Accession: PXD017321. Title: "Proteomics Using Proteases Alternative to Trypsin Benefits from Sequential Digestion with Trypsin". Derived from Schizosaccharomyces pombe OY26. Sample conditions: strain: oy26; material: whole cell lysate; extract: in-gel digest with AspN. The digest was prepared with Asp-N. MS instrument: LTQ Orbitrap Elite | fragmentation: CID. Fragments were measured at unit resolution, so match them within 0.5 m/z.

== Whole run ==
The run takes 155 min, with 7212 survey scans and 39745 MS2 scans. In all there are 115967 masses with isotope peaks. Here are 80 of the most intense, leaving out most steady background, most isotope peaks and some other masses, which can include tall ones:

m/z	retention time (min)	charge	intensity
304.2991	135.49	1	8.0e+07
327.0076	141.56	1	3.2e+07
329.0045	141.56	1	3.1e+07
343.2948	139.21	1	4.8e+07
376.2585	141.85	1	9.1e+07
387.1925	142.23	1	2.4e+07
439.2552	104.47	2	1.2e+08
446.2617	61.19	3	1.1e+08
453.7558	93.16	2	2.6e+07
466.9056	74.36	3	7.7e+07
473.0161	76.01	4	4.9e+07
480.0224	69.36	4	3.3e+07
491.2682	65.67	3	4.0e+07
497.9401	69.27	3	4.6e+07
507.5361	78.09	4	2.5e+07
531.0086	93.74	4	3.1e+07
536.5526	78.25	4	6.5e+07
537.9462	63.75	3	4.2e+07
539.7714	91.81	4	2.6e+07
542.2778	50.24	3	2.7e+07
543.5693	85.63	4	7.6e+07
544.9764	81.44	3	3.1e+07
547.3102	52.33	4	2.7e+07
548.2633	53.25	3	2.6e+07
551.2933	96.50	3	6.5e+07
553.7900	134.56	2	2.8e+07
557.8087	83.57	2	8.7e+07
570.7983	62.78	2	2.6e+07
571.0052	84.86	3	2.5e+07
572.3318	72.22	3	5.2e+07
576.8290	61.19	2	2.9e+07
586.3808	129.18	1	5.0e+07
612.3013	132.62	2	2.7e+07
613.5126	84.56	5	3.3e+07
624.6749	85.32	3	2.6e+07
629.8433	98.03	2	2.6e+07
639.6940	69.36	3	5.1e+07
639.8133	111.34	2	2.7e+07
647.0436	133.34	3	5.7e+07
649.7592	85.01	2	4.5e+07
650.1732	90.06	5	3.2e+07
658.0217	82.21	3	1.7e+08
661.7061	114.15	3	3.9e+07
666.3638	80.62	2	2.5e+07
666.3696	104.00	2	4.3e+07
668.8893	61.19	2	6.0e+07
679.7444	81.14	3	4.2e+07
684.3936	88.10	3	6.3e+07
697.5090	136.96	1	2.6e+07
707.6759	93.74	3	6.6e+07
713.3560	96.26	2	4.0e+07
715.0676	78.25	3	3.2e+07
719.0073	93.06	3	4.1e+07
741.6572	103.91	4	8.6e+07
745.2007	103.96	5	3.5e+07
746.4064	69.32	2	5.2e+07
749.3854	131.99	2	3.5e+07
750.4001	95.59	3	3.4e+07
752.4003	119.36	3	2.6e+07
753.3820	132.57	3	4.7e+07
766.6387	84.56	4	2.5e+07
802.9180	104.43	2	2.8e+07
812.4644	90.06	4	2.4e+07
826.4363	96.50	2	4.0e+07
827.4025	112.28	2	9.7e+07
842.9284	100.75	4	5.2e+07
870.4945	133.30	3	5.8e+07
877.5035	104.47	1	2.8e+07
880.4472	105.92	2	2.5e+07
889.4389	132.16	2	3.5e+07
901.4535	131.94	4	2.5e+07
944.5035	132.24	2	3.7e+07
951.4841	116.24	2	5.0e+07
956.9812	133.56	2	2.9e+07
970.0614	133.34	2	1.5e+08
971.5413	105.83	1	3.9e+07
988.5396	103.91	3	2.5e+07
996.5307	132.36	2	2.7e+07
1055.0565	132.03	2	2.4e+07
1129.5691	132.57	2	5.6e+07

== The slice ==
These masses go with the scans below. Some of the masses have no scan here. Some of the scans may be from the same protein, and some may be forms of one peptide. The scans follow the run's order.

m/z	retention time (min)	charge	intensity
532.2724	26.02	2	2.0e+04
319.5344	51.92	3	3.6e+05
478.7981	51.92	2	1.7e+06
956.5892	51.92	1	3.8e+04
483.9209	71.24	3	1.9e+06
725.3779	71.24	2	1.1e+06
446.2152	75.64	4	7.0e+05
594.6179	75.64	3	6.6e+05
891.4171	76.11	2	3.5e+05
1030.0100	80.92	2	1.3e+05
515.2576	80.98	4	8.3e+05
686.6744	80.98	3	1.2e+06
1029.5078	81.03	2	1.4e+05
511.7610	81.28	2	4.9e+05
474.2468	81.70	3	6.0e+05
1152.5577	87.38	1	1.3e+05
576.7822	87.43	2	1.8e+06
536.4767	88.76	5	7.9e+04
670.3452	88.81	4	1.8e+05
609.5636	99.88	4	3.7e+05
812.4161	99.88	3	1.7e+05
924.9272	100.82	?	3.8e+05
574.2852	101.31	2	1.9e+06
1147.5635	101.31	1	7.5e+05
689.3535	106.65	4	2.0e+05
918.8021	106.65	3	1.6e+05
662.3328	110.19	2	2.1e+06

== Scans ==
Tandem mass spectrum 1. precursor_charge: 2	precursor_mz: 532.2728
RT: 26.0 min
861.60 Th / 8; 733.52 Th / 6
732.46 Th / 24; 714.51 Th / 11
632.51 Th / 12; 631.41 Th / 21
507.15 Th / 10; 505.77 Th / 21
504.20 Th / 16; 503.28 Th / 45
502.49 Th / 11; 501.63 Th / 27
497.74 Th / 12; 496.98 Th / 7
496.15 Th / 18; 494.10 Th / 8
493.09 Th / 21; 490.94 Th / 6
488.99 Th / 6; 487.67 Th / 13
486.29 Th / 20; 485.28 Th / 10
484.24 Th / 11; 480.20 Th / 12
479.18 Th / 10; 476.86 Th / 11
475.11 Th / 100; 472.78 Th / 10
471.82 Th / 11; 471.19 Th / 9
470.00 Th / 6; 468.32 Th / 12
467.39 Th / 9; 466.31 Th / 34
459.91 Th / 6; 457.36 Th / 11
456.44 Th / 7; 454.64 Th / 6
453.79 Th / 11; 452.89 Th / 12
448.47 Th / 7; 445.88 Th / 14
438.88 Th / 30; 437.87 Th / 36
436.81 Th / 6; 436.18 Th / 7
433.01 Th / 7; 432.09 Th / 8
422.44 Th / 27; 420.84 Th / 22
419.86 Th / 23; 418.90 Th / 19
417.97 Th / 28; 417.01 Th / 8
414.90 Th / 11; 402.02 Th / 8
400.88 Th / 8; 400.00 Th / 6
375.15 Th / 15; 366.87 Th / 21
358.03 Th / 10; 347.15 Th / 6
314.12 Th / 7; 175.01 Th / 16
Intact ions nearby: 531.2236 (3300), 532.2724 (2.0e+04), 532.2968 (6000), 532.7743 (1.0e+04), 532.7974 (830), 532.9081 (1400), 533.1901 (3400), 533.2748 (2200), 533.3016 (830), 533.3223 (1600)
Explained peaks:
y3+	375.15
y4+	503.28
y5+	631.41
y6+	732.46
y6++	366.87
y7+	861.60
y8++	475.11
y4-NH3+	486.29
b3-H2O+	314.12
a2+ or y1+	175.01
y4+ 13C	504.20
y6+ 13C	733.52
Match: DSETKQTVR (confidence 0.99)

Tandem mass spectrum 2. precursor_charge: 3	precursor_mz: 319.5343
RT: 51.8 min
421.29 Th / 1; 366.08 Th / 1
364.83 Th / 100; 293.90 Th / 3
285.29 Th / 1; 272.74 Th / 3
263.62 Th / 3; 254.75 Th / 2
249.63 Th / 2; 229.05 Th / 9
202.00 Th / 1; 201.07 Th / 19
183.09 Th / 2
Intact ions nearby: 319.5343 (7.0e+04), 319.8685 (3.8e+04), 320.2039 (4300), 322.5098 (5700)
Explained peaks:
y5++	272.74
y7++	364.83
b2+	229.05
a2+	201.07
Match: DLLAARKVA (confidence 0.90)

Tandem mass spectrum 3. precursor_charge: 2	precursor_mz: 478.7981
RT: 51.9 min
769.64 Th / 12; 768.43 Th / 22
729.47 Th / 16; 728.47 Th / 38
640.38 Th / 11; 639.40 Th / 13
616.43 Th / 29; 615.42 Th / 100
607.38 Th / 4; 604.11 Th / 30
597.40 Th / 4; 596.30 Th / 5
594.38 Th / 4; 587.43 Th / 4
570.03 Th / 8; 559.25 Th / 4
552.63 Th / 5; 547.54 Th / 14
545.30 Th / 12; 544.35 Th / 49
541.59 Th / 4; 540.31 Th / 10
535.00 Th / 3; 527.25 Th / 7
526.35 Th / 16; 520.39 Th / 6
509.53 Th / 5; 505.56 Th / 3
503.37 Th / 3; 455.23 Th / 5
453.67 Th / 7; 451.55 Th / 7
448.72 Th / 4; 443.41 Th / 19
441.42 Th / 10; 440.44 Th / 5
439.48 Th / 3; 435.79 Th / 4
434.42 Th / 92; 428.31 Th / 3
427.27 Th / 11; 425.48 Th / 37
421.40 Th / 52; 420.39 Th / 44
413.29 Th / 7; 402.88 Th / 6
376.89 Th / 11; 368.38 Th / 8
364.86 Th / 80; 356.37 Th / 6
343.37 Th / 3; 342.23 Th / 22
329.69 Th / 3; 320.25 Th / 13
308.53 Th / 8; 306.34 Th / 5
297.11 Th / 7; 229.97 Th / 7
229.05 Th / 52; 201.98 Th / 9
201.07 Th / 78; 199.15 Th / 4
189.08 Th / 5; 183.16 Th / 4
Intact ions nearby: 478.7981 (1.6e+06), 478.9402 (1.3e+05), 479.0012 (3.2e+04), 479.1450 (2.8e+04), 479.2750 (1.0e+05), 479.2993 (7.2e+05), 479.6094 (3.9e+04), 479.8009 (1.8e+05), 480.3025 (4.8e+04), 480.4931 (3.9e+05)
Explained peaks:
y2+	189.08
y5+	544.35
y6+	615.42
y7+	728.47
y7++	364.86
y8++	421.40
b2+	229.05
b3+	342.23
b4+	413.29
b6+	640.38
b7+	768.43
b8++	434.42
y5-H2O+	526.35
a2+	201.07
y5+ 13C	545.30
y6+ 13C	616.43
y7+ 13C	729.47
Match: DLLAARKVA (confidence 0.99)

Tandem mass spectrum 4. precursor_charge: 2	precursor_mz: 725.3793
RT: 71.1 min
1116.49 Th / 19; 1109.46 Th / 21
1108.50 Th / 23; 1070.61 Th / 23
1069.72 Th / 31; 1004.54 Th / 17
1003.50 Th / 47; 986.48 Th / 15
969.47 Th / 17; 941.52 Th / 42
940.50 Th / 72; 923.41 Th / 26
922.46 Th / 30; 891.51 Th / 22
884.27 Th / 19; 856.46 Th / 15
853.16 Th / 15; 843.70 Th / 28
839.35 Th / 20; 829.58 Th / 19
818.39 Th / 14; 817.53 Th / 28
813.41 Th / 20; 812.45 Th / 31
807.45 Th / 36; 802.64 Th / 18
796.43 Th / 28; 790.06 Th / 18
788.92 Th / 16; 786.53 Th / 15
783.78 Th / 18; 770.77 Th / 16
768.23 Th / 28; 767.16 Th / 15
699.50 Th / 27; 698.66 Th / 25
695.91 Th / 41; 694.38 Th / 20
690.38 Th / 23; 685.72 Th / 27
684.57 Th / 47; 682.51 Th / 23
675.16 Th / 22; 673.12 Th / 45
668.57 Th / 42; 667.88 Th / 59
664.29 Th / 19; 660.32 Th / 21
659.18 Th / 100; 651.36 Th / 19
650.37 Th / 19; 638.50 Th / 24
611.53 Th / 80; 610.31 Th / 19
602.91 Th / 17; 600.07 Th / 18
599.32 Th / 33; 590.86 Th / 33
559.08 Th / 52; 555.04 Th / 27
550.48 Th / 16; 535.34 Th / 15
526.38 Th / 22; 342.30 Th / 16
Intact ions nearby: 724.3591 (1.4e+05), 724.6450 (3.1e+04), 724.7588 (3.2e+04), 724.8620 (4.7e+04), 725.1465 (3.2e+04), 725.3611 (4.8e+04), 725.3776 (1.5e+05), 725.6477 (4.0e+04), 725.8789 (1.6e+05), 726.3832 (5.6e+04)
Explained peaks:
y7+	922.46
y8+	1108.50
y9++	611.53
y10++	667.88
b3+	342.30
b6+	812.45
b7+	940.50
b8+	1069.72
b9++	599.32
b6+ 13C	813.41
b7+ 13C	941.52
b8+ 13C	1070.61
Match: DILWRQKEQFS (confidence 0.99)

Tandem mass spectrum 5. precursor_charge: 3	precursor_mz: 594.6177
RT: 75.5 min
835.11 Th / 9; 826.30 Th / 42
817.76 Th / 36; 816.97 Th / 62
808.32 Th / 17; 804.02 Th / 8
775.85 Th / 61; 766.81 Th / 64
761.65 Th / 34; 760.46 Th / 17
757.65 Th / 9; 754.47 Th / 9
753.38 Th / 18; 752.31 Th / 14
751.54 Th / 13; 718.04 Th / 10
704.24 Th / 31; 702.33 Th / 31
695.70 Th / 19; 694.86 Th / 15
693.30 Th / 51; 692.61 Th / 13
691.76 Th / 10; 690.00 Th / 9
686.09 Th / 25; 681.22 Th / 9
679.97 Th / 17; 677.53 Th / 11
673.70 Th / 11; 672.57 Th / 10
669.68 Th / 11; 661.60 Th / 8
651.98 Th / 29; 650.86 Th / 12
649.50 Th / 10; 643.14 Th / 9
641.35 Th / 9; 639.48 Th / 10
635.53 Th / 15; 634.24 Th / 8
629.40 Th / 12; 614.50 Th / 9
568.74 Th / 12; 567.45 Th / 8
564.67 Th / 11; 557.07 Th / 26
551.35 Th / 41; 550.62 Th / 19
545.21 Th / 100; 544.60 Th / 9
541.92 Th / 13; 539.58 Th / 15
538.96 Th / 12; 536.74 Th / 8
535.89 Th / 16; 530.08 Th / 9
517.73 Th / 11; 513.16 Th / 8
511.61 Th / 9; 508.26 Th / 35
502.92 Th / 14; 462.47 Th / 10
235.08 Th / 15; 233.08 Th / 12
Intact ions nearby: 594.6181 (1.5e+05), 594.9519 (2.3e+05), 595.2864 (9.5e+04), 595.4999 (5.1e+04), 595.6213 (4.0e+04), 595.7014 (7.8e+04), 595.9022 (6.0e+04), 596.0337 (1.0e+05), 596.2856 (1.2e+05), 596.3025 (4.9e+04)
Explained peaks:
y2+	233.08
y10++	635.53
y11++	704.24
y12++	760.46
b4+	513.16
b12++	775.85
b13++	826.30
b13+++	551.35
b13-H2O++	816.97
a2+	235.08
Match: DFLHTFHHEHTFTI (confidence 0.99)

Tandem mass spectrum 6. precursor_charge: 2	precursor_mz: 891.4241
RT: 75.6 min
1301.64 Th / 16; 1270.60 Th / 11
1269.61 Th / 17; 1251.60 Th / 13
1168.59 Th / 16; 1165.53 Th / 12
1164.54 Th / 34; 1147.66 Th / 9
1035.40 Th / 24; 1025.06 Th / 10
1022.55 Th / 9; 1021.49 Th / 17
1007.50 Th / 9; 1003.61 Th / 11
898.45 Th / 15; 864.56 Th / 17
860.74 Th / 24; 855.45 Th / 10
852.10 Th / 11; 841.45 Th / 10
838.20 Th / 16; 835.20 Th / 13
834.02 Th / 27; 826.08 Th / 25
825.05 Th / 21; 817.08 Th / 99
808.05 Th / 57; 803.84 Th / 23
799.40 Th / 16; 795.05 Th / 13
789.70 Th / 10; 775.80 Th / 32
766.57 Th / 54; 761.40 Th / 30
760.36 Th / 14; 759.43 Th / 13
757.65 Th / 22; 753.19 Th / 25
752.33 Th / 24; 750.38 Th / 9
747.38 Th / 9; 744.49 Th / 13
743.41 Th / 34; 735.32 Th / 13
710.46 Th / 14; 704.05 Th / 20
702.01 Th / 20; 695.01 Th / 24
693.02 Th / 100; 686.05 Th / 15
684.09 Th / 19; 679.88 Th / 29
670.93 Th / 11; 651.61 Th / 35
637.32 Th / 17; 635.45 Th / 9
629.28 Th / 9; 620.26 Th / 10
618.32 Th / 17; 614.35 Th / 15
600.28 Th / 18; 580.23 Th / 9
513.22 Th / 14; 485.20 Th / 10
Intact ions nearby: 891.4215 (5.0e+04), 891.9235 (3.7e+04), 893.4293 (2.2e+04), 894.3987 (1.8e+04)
Same neutral mass as scan 5, in a different charge state and at about the same time. Shared peaks include that scan's b4+, b12++, y10++ and y11++.
Explained peaks:
y5+	618.32
y6+	747.38
y8+	1021.49
y9+	1168.59
y10+	1269.61
y10++	635.45
y11++	704.05
y13++	834.02
b4+	513.22
b5+	614.35
b6+	761.40
b7+	898.45
b8+	1035.40
b9+	1164.54
b10+	1301.64
b10++	651.61
b12++	775.80
y5-H2O+	600.28
b6-H2O+	743.41
a4+	485.20
b6-H2O+ 13C	744.49
y8+ 13C	1022.55
b9+ 13C	1165.53
y10+ 13C	1270.60
Match: DFLHTFHHEHTFTI (confidence 0.99)

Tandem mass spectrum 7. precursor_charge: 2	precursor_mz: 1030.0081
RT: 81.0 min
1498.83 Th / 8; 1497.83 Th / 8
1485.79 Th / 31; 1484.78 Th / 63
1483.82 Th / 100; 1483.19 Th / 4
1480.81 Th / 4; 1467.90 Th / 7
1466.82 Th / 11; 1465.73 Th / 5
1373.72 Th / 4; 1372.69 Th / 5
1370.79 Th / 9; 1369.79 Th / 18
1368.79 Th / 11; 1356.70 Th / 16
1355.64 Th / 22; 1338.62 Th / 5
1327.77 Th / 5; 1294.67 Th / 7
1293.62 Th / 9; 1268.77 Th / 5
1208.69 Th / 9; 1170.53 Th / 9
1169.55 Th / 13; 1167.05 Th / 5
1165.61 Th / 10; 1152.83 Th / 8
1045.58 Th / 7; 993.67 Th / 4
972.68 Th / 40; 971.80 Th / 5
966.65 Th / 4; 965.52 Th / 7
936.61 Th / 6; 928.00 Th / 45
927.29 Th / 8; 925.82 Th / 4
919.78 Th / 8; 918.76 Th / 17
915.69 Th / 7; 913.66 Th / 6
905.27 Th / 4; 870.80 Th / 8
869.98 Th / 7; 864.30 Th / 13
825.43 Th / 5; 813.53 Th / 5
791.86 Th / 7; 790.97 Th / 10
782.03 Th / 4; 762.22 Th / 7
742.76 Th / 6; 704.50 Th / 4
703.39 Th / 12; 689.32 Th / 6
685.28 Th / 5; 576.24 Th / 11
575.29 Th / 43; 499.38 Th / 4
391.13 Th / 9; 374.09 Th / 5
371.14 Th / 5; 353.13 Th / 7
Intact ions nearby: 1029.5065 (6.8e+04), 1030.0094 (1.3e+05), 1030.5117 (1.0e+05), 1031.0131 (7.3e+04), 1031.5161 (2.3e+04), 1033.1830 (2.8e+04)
Explained peaks:
y2+	391.13
y4+	575.29
y5+	703.39
y8+	1169.55
y9+	1268.77
y10+	1369.79
y11+	1497.83
y12++	813.53
y13++	864.30
b6+	689.32
b9+	1045.58
b10+	1208.69
b11+	1355.64
b12+	1483.82
b13++	790.97
y11-NH3+	1480.81
b11-NH3+	1338.62
b12-H2O+	1465.73
b12-NH3+	1466.82
a11+	1327.77
y4+ 13C	576.24
y5+ 13C	704.50
y8+ 13C	1170.53
b11+ 13C	1356.70
y10+ 13C	1370.79
b12-NH3+ 13C	1467.90
b12+ 13C	1484.78
y11+ 13C	1498.83
Match: DSETKQTVRYFKPSWW picked at isotope +1 (confidence 0.99)

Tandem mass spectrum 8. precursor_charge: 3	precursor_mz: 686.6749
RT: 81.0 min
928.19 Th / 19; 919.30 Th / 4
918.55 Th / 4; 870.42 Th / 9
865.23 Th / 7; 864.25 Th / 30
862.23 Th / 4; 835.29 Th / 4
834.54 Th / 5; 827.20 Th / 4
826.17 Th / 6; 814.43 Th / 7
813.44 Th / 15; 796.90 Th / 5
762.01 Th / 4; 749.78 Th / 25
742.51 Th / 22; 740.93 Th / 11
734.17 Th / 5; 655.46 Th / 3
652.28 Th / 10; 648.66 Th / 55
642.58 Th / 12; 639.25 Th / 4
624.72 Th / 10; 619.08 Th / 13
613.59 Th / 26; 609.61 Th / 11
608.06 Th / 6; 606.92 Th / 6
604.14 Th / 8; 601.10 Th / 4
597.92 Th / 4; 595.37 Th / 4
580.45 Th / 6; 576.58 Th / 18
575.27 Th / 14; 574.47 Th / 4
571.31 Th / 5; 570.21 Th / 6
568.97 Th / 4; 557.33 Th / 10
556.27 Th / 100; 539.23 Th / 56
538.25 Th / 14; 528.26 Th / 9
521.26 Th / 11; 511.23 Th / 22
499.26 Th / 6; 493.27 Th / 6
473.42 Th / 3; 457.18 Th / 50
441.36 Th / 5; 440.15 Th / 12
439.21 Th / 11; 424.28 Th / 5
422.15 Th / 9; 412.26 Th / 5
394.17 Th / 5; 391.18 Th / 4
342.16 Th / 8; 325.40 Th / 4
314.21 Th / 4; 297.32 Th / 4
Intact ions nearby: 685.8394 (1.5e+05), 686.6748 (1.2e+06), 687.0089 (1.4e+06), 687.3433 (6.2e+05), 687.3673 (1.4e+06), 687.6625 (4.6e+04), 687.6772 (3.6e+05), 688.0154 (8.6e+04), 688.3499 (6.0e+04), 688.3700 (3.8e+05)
Explained peaks:
y2+	391.18
y4+	575.27
y10+++	457.18
y11++	749.78
y12++	813.44
y13++	864.25
y15+++	648.66
b12++	742.51
b14++	834.54
y13+++ or y8-H2O++	576.58
Match: DSETKQTVRYFKPSWW (confidence 0.90)

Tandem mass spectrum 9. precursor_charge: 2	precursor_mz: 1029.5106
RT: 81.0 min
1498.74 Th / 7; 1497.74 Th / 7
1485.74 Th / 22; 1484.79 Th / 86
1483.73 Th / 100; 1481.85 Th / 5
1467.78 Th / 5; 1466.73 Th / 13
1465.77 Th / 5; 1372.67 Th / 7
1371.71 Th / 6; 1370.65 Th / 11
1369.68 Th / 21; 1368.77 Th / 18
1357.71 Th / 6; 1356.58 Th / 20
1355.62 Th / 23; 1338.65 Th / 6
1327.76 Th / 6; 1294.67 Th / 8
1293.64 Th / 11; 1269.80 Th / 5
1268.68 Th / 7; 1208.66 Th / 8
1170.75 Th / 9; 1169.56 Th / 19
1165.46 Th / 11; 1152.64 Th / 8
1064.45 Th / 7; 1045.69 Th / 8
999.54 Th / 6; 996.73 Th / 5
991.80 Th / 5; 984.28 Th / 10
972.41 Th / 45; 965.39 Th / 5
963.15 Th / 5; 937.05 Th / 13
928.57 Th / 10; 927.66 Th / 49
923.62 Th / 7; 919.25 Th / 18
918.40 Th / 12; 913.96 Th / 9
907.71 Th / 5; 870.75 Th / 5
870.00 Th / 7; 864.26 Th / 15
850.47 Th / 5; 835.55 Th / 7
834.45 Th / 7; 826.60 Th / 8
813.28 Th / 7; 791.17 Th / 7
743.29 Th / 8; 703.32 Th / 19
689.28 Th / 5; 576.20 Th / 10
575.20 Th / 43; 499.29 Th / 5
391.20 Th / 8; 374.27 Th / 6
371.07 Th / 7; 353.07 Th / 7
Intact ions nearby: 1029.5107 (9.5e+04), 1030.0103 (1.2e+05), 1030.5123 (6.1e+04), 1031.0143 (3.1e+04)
The same neutral mass as scan 8, in a different charge state and at about the same time. Shared peaks include that scan's y2+, y4+ and y13++.
Explained peaks:
y2+	391.20
y4+	575.20
y5+	703.32
y6+	850.47
y8+	1169.56
y9+	1268.68
y10+	1369.68
y11+	1497.74
y13++	864.26
y15++	972.41
b6+	689.28
b10+	1208.66
b11+	1355.62
b12+	1483.73
b15++	927.66
b11-NH3+	1338.65
b12-H2O+	1465.77
b12-NH3+	1466.73
y4+ 13C	576.20
y8+ 13C	1170.75
y9+ 13C	1269.80
b11+ 13C	1356.58
y10+ 13C	1370.65
b12-NH3+ 13C	1467.78
b12+ 13C	1484.79
y11+ 13C	1498.74
Match: DSETKQTVRYFKPSWW (confidence 0.99)

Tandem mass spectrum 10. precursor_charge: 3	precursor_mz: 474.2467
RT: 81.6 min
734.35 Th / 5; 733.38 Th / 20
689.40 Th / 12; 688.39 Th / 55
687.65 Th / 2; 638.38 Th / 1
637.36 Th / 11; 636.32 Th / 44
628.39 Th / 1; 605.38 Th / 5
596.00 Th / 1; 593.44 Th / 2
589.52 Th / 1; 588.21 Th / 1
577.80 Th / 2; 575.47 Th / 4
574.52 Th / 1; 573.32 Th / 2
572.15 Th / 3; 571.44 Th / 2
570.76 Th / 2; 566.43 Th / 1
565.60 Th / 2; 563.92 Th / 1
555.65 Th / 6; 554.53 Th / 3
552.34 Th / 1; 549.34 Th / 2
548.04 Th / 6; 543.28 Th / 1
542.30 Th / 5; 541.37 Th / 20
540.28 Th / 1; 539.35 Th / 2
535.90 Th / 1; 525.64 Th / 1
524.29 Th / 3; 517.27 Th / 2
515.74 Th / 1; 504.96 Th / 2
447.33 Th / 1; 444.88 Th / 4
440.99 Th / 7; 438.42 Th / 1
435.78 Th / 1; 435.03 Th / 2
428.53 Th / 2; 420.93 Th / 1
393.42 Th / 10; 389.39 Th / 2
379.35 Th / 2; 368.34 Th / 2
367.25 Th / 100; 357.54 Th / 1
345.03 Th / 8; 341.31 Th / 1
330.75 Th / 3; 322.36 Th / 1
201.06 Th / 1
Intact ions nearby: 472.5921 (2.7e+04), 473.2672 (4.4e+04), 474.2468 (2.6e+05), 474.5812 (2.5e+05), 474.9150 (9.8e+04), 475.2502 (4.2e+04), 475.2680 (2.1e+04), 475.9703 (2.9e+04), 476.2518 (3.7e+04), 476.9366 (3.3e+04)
Explained peaks:
y4+	539.35
y5+	636.32
y6+	733.38
y6++	367.25
y7++	440.99
b5+	541.37
b6+	688.39
b7++	393.42
b6++ or y2+	345.03
b5+ 13C	542.30
y5+ 13C	637.36
b6+ 13C	689.40
y6+ 13C	734.35
Match: DKIIAFPPGHYY (confidence 0.99)

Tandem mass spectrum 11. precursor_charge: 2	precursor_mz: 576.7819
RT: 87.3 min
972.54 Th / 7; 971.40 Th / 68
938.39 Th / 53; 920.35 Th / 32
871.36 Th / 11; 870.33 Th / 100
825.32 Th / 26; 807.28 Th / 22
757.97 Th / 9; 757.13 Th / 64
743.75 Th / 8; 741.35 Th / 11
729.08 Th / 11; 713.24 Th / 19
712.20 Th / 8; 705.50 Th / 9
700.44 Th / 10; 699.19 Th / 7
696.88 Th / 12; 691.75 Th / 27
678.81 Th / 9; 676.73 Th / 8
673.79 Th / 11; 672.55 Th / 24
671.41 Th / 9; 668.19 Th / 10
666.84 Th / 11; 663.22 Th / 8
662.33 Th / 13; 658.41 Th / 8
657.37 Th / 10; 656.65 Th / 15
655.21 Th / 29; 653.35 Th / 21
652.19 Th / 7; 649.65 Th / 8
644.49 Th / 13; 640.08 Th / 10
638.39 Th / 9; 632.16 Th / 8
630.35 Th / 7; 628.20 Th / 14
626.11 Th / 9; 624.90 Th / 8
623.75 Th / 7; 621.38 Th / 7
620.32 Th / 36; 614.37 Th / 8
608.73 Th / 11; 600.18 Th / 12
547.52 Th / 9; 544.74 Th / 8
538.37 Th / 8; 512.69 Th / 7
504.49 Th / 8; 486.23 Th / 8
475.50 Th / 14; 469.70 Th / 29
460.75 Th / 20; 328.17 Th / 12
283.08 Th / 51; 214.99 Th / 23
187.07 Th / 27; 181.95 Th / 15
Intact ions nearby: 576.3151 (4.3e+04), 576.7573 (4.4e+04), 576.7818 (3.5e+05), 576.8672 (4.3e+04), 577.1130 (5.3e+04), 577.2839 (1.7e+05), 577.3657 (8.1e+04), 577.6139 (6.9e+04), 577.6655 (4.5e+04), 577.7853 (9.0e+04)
Explained peaks:
y1+	181.95
y2+	283.08
y5+	662.33
y6+	825.32
y7+	938.39
y7++	469.70
b2+	214.99
b3+	328.17
b5+	628.20
b6+	741.35
b7+	870.33
b8+	971.40
y6-H2O+	807.28
a2+	187.07
b7+ 13C	871.36
b8+ 13C	972.54
Match: DVIYHLETY (confidence 0.99)

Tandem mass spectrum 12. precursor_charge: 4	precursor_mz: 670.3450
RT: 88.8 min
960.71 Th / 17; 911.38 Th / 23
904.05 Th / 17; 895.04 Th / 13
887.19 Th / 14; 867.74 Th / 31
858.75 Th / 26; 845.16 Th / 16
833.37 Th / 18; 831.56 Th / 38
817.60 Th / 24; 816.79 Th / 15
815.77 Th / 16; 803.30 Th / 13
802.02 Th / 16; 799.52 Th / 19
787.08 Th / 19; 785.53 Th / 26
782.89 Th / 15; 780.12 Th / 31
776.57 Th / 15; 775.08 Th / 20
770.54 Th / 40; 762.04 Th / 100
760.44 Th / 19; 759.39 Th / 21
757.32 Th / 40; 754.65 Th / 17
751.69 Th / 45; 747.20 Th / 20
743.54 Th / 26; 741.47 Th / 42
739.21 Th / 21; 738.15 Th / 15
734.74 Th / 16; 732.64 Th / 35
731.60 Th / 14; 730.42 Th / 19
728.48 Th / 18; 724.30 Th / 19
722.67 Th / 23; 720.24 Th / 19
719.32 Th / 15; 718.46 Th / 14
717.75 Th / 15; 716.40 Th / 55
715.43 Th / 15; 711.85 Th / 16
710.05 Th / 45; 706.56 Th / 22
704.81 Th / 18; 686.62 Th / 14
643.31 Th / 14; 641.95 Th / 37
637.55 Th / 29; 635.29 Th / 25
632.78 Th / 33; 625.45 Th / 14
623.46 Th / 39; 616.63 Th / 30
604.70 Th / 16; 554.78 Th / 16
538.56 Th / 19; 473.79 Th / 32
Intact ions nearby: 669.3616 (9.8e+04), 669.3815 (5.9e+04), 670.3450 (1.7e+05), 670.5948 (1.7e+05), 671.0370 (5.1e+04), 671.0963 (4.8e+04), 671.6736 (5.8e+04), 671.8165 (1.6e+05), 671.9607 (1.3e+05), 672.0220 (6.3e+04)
Explained peaks:
y6+	718.46
y13++	751.69
b6+	730.42
y15++ or b15++	867.74
Match: DC(cam)LRANKSTMAWGLEARVPFLDK (confidence 0.99)

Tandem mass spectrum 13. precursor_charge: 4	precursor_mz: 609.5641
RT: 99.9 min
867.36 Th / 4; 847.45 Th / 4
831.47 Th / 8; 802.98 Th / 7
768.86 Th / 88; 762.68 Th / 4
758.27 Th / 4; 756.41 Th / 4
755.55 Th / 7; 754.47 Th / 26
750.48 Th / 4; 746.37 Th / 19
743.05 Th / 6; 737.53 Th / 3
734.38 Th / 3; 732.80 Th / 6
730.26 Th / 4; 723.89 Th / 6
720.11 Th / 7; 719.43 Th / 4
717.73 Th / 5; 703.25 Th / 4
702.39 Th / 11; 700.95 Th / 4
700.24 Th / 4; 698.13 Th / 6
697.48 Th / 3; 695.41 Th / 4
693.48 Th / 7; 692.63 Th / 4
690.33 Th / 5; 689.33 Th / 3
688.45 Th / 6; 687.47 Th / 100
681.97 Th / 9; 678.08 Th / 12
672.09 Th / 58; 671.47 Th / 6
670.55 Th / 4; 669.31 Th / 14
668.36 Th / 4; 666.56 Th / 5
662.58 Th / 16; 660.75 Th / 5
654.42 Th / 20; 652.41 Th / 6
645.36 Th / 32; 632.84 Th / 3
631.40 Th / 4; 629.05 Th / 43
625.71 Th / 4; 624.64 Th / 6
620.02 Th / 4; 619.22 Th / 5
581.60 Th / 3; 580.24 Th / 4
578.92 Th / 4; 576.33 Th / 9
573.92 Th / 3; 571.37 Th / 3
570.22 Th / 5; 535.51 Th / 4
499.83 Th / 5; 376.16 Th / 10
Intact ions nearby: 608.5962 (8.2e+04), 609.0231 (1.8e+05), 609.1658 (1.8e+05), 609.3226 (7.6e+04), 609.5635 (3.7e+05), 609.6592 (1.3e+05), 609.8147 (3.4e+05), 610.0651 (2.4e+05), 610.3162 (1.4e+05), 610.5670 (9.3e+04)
Explained peaks:
y3+	376.16
y5+	631.40
y6+	702.39
y7+	831.47
b6+	730.26
b17+++	654.42
b18+++	687.47
b20+++	768.86
b13++ or y13++	746.37
y6+ 13C	703.25
Match: DC(cam)LRANKSTMAWGLEARVPFL (confidence 0.99)

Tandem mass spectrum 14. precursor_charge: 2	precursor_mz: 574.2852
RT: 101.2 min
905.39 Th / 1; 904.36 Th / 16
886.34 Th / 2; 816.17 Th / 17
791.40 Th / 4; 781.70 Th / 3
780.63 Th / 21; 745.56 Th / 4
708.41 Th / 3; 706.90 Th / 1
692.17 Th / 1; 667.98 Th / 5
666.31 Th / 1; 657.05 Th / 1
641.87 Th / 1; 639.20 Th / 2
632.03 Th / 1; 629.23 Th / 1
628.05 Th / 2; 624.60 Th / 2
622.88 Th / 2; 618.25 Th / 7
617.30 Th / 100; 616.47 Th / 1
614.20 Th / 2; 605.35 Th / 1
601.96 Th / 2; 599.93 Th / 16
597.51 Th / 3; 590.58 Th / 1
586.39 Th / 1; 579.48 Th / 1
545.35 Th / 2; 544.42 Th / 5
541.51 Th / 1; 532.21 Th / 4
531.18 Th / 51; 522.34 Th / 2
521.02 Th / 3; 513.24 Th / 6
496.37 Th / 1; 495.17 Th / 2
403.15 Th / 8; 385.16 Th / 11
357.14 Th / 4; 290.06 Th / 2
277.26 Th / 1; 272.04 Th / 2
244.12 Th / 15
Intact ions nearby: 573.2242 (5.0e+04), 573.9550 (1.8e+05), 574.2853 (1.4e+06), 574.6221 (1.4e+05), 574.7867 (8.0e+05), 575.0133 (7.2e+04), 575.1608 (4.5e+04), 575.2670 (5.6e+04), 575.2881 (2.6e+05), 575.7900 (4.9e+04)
Explained peaks:
y2+	244.12
y3+	357.14
y5+	617.30
b3+	290.06
b4+	403.15
b5+	531.18
b7+	791.40
b8+	904.36
b3-H2O+	272.04
b4-H2O+	385.16
b5-H2O+	513.24
b5+ 13C	532.21
y5+ 13C	618.25
b8+ 13C	905.39
Match: DSSLQPYLPQ (confidence 0.99)

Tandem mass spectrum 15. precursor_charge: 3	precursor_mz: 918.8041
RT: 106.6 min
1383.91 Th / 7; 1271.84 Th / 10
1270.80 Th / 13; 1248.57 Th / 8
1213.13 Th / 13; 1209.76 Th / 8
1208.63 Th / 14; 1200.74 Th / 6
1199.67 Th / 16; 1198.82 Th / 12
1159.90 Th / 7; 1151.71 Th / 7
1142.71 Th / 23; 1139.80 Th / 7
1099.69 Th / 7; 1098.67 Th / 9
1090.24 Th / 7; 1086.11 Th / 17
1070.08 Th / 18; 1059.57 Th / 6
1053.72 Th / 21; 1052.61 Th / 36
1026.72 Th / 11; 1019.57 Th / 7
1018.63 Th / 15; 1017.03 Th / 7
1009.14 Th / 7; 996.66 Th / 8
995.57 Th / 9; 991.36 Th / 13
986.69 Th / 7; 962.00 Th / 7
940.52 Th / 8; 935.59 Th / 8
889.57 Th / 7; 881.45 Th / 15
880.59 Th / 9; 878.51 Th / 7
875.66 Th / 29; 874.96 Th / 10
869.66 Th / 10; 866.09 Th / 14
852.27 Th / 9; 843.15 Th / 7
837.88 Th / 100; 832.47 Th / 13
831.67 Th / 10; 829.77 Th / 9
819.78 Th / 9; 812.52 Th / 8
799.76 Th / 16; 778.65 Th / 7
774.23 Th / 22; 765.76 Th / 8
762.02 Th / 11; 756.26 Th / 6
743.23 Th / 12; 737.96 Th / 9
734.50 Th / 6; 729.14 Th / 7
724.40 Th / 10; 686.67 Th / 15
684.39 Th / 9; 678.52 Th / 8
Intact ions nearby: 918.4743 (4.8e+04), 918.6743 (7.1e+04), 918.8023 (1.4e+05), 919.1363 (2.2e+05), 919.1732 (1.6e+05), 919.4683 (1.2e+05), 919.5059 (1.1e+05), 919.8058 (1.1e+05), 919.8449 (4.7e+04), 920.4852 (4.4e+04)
Explained peaks:
y7+	832.47
y8+	995.57
y9+	1052.61
y10+	1151.71
y11+	1208.63
y19+++	743.23
b5+	684.39
b6+	812.52
b7+	940.52
b12++	774.23
b14++	852.27
b16++	962.00
b18++	1098.67
b21++	1248.57
b15++ or y22+++	880.59
y9+ 13C	1053.72
y11+ 13C	1209.76
Match: DILWRQKEQFSDGVGYSWIDALK (confidence 0.99)

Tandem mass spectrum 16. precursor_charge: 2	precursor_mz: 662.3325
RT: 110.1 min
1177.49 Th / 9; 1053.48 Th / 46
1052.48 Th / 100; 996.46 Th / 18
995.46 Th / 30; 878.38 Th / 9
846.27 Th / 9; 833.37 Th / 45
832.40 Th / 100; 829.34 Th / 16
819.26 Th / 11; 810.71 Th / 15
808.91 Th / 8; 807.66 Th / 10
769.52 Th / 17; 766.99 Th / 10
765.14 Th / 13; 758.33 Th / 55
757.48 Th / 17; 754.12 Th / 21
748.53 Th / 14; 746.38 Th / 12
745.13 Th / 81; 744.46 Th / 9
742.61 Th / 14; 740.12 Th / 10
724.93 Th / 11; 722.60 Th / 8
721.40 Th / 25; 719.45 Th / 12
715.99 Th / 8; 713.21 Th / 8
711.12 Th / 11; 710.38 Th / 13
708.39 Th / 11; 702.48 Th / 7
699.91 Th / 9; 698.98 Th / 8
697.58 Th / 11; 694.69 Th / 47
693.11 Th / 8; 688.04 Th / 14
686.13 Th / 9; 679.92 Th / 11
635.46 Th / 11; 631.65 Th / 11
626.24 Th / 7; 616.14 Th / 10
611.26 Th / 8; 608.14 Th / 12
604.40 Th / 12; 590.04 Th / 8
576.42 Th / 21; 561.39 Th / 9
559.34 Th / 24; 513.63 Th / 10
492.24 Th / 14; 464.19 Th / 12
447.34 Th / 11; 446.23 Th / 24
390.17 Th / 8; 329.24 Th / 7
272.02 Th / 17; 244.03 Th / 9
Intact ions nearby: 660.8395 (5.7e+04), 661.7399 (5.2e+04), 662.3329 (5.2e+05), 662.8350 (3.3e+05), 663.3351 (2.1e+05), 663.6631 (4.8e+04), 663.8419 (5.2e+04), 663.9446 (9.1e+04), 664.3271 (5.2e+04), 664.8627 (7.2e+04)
Compared with scan 15, this peptide measures about 1430.74 Da lighter. Shared peaks include that scan's y7+, y8+ and y9+.
Explained peaks:
y4+	446.23
y5+	559.34
y7+	832.40
y8+	995.46
y9+	1052.48
y10++	576.42
b3+	272.02
b4+	329.24
b5+	492.24
b7+	765.14
b8+	878.38
b11+	1177.49
a3+	244.03
a5+	464.19
y7+ 13C	833.37
y8+ 13C	996.46
y9+ 13C	1053.48
Match: DGVGYSWIDALK (confidence 0.99)

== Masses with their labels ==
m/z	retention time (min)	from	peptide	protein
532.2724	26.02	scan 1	DSETKQTVR	asn1
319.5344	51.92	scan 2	DLLAARKVA	asn1
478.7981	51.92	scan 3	DLLAARKVA	asn1
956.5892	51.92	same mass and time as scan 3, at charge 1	DLLAARKVA	asn1
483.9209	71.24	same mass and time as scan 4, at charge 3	DILWRQKEQFS	asn1
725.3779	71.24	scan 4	DILWRQKEQFS	asn1
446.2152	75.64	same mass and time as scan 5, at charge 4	DFLHTFHHEHTFTI	asn1
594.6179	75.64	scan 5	DFLHTFHHEHTFTI	asn1
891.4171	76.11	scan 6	DFLHTFHHEHTFTI	asn1
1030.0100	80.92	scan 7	DSETKQTVRYFKPSWW picked at isotope +1	asn1
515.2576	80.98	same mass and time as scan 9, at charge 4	DSETKQTVRYFKPSWW	asn1
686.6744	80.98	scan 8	DSETKQTVRYFKPSWW	asn1
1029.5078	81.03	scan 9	DSETKQTVRYFKPSWW	asn1
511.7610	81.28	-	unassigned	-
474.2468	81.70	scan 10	DKIIAFPPGHYY	asn1
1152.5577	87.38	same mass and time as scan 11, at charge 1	DVIYHLETY	asn1
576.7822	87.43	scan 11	DVIYHLETY	asn1
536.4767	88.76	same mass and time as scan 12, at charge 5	DC(cam)LRANKSTMAWGLEARVPFLDK	asn1
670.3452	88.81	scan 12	DC(cam)LRANKSTMAWGLEARVPFLDK	asn1
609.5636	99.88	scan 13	DC(cam)LRANKSTMAWGLEARVPFL	asn1
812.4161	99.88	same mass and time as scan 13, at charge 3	DC(cam)LRANKSTMAWGLEARVPFL	asn1
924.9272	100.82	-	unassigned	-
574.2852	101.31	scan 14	DSSLQPYLPQ	asn1
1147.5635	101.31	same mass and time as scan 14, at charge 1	DSSLQPYLPQ	asn1
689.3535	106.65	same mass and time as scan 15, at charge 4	DILWRQKEQFSDGVGYSWIDALK	asn1
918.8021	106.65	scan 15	DILWRQKEQFSDGVGYSWIDALK	asn1
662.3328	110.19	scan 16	DGVGYSWIDALK	asn1

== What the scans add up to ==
- Scans 1, 2, 3, 4, 5, 6, 7, 8, 9, 10, 11, 12, 13, 14, 15 and 16: 12 peptides of Probable asparagine synthetase [glutamine-hydrolyzing] (asn1, P78753). These scans cover residues 172-199, 287-309, 318-326, 392-414 and 449-481 of its 557 residues.